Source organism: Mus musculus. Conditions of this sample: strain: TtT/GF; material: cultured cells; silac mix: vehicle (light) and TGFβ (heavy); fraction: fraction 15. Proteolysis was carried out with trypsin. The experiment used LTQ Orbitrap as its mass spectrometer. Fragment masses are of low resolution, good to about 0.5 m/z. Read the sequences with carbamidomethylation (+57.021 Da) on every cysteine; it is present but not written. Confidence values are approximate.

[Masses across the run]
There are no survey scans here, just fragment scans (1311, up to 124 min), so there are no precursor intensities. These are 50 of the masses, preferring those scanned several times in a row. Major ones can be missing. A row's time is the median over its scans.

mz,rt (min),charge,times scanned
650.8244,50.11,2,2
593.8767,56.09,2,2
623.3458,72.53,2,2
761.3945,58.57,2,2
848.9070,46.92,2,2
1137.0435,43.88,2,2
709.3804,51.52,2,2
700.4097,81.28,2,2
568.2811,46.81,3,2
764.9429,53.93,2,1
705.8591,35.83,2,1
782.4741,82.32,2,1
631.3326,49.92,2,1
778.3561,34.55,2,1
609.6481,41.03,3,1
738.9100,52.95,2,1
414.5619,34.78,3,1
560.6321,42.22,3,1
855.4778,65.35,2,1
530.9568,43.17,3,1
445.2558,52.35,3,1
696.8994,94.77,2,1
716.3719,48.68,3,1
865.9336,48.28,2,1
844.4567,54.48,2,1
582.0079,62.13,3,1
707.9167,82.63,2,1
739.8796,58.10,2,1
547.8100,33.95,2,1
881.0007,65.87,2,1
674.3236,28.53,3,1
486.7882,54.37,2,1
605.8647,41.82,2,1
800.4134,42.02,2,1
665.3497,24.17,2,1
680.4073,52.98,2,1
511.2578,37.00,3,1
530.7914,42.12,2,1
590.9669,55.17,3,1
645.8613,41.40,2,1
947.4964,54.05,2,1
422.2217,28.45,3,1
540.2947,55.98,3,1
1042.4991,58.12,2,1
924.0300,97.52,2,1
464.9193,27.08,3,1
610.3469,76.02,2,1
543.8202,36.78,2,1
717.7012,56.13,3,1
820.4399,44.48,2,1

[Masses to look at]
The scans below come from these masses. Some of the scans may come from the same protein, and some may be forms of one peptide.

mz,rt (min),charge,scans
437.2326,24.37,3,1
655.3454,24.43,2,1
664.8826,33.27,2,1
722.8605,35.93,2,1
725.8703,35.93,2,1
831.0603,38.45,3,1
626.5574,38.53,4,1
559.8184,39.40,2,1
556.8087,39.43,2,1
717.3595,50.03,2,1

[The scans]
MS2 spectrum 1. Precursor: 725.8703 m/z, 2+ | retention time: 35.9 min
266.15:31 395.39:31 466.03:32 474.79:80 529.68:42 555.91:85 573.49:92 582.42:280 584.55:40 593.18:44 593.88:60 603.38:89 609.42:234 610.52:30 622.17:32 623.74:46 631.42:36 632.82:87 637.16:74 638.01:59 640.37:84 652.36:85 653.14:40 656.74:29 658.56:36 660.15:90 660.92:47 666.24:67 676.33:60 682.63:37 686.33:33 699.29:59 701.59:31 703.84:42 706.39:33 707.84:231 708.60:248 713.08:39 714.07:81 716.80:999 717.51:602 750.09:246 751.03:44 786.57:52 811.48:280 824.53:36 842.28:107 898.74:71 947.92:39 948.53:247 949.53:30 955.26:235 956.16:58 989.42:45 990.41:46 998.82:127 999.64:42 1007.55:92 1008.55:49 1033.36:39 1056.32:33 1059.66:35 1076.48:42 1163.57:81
Leading candidate: WTSQHSDTLTLR[Label:13C(6)]
Probability correct: 0.99
Assigned peaks: {"y3": 395.39, "y8++": 474.79, "y10-H2O++": 573.49, "y10++": 582.42, "y5": 609.42, "y5 13C": 610.52, "y11++": 632.82, "b5": 640.37, "a6": 699.29, "y6-H2O": 706.39, "precursor-H2O++": 716.80, "y7": 811.48, "b7": 842.28, "y8": 948.53, "y8 13C": 949.53, "y9-NH3": 1059.66, "y10": 1163.57}

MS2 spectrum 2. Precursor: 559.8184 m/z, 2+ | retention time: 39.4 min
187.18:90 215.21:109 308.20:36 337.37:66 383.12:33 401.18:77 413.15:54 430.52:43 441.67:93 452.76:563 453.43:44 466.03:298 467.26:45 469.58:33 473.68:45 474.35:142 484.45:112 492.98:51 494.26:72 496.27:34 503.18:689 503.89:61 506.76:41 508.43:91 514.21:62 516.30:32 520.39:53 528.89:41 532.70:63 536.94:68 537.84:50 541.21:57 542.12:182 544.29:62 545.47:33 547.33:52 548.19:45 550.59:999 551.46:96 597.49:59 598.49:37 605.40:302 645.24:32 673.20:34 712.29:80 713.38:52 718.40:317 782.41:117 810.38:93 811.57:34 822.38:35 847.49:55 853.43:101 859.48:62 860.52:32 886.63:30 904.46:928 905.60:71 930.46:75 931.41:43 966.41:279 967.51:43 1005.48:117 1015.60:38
Leading candidate: ITGEIMHALK[Label:13C(6)]
Probability correct: 0.99
Assigned peaks: {"a2": 187.18, "b2": 215.21, "y3": 337.37, "b4-H2O": 383.12, "b4": 401.18, "y8++": 452.76, "y4": 474.35, "b5-H2O": 496.27, "y9++": 503.18, "b5": 514.21, "precursor-H2O++": 550.59, "y5": 605.40, "b6": 645.24, "y6": 718.40, "b7": 782.41, "y7": 847.49, "b8": 853.43, "y8": 904.46, "y8 13C": 905.60, "b9": 966.41, "b9 13C": 967.51, "y9": 1005.48}

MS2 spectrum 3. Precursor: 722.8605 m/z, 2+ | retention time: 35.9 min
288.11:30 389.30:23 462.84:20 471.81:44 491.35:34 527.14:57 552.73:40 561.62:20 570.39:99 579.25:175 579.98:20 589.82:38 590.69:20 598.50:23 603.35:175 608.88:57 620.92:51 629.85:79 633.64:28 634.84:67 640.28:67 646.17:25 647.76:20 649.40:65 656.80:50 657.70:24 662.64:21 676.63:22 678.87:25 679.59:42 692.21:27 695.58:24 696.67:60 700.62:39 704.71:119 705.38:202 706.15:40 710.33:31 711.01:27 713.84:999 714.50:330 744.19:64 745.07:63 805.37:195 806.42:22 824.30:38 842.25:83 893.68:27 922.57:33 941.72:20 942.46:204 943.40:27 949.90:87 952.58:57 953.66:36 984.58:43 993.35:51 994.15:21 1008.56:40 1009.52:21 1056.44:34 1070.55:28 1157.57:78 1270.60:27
Relative to scan 1, the neutral mass is about 6.02 Da lighter. Shared peaks include that scan's b5 and b7. Moved by the same mass, divided by the ion's charge: that scan's y3 to 389.30, y5 to 603.35, y7 to 805.37, y8 to 942.46, y8++ to 471.81.
Leading candidate: WTSQHSDTLTLR
Probability correct: 0.99
Assigned peaks: {"y3": 389.30, "y8++": 471.81, "y10-H2O++ or b10-H2O++": 570.39, "y10++ or b10++": 579.25, "y5": 603.35, "y11++": 629.85, "b5": 640.28, "b6-NH3": 710.33, "precursor-H2O++": 713.84, "y7": 805.37, "y7 13C": 806.42, "b7-H2O": 824.30, "b7": 842.25, "y8": 942.46, "b8": 943.40, "b9": 1056.44, "y9": 1070.55, "b11": 1270.60}

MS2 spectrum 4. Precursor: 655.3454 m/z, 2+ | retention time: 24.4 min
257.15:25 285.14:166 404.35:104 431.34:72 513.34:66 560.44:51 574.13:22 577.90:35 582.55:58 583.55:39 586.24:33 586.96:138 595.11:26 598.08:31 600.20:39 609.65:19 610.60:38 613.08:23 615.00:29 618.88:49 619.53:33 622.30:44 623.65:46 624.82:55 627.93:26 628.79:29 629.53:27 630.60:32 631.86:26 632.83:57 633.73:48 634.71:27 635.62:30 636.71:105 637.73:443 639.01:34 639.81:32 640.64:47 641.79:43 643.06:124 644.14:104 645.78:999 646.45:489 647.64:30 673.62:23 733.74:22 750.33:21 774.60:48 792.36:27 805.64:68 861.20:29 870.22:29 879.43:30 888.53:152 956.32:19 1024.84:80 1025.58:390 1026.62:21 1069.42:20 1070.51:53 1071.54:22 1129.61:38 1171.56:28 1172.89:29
Leading candidate: HFHNTLEHLR[Label:13C(6)]
Probability correct: 0.99
Assigned peaks: {"a2": 257.15, "b2": 285.14, "b3-H2O": 404.35, "y3": 431.34, "y8++": 513.34, "y4": 560.44, "y9++": 586.96, "precursor-H2O++": 646.45, "b6": 750.33, "y6": 774.60, "b7": 879.43, "y7": 888.53, "y8": 1025.58, "y8 13C": 1026.62, "b9": 1129.61}

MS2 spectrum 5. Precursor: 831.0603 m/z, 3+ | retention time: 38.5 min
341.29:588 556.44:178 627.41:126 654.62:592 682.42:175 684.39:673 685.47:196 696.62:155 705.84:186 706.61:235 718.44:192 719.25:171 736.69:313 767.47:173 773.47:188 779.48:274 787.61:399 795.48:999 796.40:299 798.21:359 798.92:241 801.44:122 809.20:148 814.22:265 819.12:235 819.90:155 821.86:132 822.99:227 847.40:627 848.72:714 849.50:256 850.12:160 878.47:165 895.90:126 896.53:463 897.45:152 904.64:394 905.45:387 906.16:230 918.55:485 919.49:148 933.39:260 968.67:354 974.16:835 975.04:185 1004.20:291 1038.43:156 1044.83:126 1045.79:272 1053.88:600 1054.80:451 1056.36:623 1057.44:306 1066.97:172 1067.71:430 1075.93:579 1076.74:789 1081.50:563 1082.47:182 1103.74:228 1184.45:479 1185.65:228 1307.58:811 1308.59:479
Leading candidate: VGEVCHITCKPEYAYGAAGSPPK
Probability correct: 0.99
Assigned peaks: {"y3": 341.29, "y6": 556.44, "y7": 627.41, "y13++": 654.62, "b6": 682.42, "y8": 684.39, "y8 13C": 685.47, "b12++": 705.84, "y14++": 718.44, "b13++": 787.61, "b7": 795.48, "b7 13C": 796.40, "y22+++ or y15++": 798.21, "b14++": 822.99, "y9": 847.40, "y16++": 848.72, "b8-H2O": 878.47, "b8": 896.53, "b8 13C": 897.45, "b15++": 904.64, "y10": 918.55, "y10 13C": 919.49, "b16++": 933.39, "b17++": 968.67, "y18++": 974.16, "b18++": 1004.20, "b9-H2O": 1038.43, "y19++": 1053.88, "b9": 1056.36, "b9 13C": 1057.44, "b20-H2O++": 1066.97, "b20++": 1075.93, "y11": 1081.50, "y11 13C": 1082.47, "y20++": 1103.74, "b10": 1184.45, "y13": 1307.58, "y13 13C": 1308.59}

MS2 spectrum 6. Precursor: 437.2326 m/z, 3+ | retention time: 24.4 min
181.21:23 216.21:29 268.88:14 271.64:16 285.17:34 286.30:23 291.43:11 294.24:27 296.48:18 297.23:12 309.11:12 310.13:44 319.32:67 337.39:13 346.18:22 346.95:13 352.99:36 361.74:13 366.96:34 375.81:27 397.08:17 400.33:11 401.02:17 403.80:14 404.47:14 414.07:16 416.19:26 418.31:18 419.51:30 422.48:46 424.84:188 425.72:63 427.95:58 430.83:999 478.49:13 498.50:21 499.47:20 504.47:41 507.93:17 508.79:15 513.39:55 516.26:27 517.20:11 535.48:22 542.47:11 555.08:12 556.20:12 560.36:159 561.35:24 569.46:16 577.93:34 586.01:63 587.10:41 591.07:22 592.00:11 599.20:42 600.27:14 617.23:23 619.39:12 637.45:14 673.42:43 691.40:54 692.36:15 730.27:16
Same neutral mass as scan 4, in a different charge state and at about the same time. The peaks in common include that scan's b2, y4 and y8++.
Leading candidate: HFHNTLEHLR[Label:13C(6)]
Probability correct: 0.99
Assigned peaks: {"y1": 181.21, "y3++": 216.21, "b2": 285.17, "y2": 294.24, "b5++": 319.32, "b6++": 375.81, "y8++": 513.39, "y4": 560.36, "y4 13C": 561.35, "y5": 673.42}

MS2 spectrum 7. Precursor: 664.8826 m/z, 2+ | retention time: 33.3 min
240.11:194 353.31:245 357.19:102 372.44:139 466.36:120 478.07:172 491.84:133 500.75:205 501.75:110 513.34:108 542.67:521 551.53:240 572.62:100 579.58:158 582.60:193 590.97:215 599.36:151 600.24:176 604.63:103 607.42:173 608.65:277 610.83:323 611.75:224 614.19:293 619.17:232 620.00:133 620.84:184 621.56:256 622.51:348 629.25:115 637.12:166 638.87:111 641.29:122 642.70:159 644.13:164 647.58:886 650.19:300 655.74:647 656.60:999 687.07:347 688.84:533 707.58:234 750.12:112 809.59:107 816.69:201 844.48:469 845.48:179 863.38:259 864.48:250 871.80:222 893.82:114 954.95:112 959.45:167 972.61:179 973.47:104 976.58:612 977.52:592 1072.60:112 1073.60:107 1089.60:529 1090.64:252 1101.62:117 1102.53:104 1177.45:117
Leading candidate: LNEQHQLILSK[Label:13C(6)]
Probability correct: 0.99
Assigned peaks: {"y2": 240.11, "y3": 353.31, "b3": 357.19, "y4": 466.36, "y9++": 551.53, "y5": 579.58, "y10++": 608.65, "b5": 622.51, "precursor-H2O++": 655.74, "y6": 707.58, "y7": 844.48, "b7": 863.38, "b8-NH3": 959.45, "y8": 972.61, "y8 13C": 973.47, "b8": 976.58, "b9-NH3": 1072.60, "b9": 1089.60, "b9 13C": 1090.64, "y9": 1101.62}

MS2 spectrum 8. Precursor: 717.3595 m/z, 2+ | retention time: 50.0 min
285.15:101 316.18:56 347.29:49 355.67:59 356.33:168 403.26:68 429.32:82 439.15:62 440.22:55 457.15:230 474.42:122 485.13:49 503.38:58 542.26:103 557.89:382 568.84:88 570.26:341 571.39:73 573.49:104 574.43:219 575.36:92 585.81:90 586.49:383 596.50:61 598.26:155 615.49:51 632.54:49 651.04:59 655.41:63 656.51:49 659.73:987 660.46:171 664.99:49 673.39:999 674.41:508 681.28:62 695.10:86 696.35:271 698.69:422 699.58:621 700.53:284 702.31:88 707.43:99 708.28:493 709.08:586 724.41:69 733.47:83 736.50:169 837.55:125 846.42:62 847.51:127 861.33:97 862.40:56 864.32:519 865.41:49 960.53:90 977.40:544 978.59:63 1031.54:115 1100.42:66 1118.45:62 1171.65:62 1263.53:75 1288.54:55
Leading candidate: DFGHIQYVASYK[Label:13C(6)]
Probability correct: 0.99
Assigned peaks: {"y2": 316.18, "y3": 403.26, "a4": 429.32, "b4-H2O": 439.15, "b4": 457.15, "y4": 474.42, "a5": 542.26, "y9++": 557.89, "b5": 570.26, "b5 13C": 571.39, "y5": 573.49, "y10++": 586.49, "y11++": 659.73, "b6-NH3": 681.28, "precursor-H2O++": 708.28, "y6": 736.50, "y7-H2O": 846.42, "y7-NH3": 847.51, "b7": 861.33, "b7 13C": 862.40, "y7": 864.32, "y7 13C": 865.41, "b8": 960.53, "y8": 977.40, "y8 13C": 978.59, "b9": 1031.54, "b10-H2O": 1100.42, "b10": 1118.45, "y10": 1171.65, "b11-H2O": 1263.53}

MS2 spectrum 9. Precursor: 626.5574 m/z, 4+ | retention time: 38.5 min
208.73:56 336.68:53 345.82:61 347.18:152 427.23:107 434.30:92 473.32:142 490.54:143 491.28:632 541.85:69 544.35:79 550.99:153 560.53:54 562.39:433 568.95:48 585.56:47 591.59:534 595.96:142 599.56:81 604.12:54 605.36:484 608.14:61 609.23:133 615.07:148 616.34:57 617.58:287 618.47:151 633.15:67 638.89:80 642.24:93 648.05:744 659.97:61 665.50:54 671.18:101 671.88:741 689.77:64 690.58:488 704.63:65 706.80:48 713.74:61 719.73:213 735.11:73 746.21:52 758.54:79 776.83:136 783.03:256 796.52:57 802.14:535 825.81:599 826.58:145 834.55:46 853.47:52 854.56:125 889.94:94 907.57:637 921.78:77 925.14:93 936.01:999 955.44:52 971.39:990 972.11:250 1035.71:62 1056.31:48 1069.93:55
Leading candidate: VGEVCHITCK[Label:13C(6)]PEYAYGAAGSPPK[Label:13C(6)]
Probability correct: 0.99
Assigned peaks: {"y8++": 345.82, "y3": 347.18, "y9++": 427.23, "y4": 434.30, "y5-H2O or b12+++": 473.32, "y5": 491.28, "b14+++": 550.99, "y6": 562.39, "b10++": 595.96, "b15+++": 605.36, "y12++": 609.23, "y7-NH3": 616.34, "b18+++": 671.88, "y8": 690.58, "b20+++": 719.73, "y22+++": 802.14, "b14++": 825.81, "y9": 853.47, "b15++": 907.57, "b16++": 936.01, "b17++": 971.39, "b19++": 1035.71, "b9": 1056.31}

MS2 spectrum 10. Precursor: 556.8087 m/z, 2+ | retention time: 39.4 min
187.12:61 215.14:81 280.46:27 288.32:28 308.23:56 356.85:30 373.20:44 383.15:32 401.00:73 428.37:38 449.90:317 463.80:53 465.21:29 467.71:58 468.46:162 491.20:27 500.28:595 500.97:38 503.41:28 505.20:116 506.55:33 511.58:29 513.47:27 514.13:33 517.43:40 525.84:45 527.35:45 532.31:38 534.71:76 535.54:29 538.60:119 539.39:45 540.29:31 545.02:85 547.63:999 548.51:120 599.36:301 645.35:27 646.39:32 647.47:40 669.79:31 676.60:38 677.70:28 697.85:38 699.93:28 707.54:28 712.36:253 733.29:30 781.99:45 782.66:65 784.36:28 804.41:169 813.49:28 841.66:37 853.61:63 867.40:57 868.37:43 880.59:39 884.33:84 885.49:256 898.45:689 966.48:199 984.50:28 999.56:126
Against scan 2, the neutral mass is about 6.02 Da lighter. Shared peaks include scan 2's b2, b6, b8 and b9. Moved by the same mass, divided by the ion's charge: that scan's y4 to 468.46, y5 to 599.36, y6 to 712.36, y8 to 898.45, y8++ to 449.90.
Leading candidate: ITGEIMHALK
Probability correct: 0.99
Assigned peaks: {"a2": 187.12, "b2": 215.14, "a4": 373.20, "b4-H2O": 383.15, "y8++": 449.90, "y4": 468.46, "y9++": 500.28, "precursor-H2O++": 547.63, "y5": 599.36, "b6": 645.35, "y6": 712.36, "b8": 853.61, "y8": 898.45, "b9": 966.48, "y9": 999.56}

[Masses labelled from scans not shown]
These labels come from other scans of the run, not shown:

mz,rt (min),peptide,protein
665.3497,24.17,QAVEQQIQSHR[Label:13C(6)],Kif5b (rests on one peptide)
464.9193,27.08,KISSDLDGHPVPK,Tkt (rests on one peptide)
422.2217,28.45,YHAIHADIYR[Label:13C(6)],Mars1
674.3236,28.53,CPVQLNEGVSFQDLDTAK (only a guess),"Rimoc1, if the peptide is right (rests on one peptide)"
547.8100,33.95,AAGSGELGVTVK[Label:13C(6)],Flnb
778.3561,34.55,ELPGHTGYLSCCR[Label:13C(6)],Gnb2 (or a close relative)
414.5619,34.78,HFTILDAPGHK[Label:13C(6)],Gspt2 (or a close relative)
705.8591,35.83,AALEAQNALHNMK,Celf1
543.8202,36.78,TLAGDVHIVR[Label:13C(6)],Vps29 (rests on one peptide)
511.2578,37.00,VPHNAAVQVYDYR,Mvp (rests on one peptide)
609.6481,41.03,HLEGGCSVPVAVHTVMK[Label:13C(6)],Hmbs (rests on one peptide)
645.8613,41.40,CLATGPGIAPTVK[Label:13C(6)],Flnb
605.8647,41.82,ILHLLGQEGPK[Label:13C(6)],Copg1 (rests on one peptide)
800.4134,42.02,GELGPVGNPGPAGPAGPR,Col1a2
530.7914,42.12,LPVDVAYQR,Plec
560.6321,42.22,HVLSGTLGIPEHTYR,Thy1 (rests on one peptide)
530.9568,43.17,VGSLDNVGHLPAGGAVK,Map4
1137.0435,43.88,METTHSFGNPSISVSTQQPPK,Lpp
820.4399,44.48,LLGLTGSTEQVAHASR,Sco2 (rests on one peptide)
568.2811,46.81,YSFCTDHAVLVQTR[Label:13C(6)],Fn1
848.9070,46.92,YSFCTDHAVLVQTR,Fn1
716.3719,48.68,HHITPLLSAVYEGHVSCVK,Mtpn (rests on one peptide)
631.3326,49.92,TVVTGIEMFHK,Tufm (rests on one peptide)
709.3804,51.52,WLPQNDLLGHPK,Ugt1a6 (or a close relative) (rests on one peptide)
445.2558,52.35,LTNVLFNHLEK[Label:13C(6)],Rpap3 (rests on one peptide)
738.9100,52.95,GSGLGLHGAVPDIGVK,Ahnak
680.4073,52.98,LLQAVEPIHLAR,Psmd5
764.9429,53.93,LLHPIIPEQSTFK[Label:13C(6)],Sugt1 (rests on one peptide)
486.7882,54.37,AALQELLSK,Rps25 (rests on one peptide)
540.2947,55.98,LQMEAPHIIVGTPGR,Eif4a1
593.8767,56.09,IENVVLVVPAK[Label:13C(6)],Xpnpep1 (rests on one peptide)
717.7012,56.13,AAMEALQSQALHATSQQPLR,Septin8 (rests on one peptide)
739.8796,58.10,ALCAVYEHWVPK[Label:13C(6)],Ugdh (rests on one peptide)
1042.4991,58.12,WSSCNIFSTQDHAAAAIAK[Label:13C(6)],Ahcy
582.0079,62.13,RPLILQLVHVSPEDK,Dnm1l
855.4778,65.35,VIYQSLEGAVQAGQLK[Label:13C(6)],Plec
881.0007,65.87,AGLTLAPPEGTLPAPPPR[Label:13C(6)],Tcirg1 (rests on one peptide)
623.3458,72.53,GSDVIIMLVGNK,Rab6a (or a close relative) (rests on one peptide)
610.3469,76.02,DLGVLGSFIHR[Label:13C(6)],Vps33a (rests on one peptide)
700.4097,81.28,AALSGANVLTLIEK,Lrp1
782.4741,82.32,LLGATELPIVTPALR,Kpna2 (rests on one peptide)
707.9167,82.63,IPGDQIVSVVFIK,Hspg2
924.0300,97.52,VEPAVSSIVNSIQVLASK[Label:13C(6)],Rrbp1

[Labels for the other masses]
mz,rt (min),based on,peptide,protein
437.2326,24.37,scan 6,HFHNTLEHLR[Label:13C(6)],Vps35
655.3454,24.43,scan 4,HFHNTLEHLR[Label:13C(6)],Vps35
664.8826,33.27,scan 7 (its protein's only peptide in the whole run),LNEQHQLILSK[Label:13C(6)],Smap1 (rests on one peptide)
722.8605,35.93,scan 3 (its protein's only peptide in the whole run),WTSQHSDTLTLR,Larp1 (rests on one peptide)
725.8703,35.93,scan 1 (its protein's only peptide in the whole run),WTSQHSDTLTLR[Label:13C(6)],Larp1 (rests on one peptide)
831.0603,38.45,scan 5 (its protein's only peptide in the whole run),VGEVCHITCKPEYAYGAAGSPPK,Fkbp4 (rests on one peptide)
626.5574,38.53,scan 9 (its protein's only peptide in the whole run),VGEVCHITCK[Label:13C(6)]PEYAYGAAGSPPK[Label:13C(6)],Fkbp4 (rests on one peptide)
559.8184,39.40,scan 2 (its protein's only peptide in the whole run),ITGEIMHALK[Label:13C(6)],Pdlim7 (rests on one peptide)
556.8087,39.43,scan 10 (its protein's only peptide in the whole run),ITGEIMHALK,Pdlim7 (rests on one peptide)
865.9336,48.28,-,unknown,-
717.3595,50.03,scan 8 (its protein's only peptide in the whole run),DFGHIQYVASYK[Label:13C(6)],Mfge8 (rests on one peptide)
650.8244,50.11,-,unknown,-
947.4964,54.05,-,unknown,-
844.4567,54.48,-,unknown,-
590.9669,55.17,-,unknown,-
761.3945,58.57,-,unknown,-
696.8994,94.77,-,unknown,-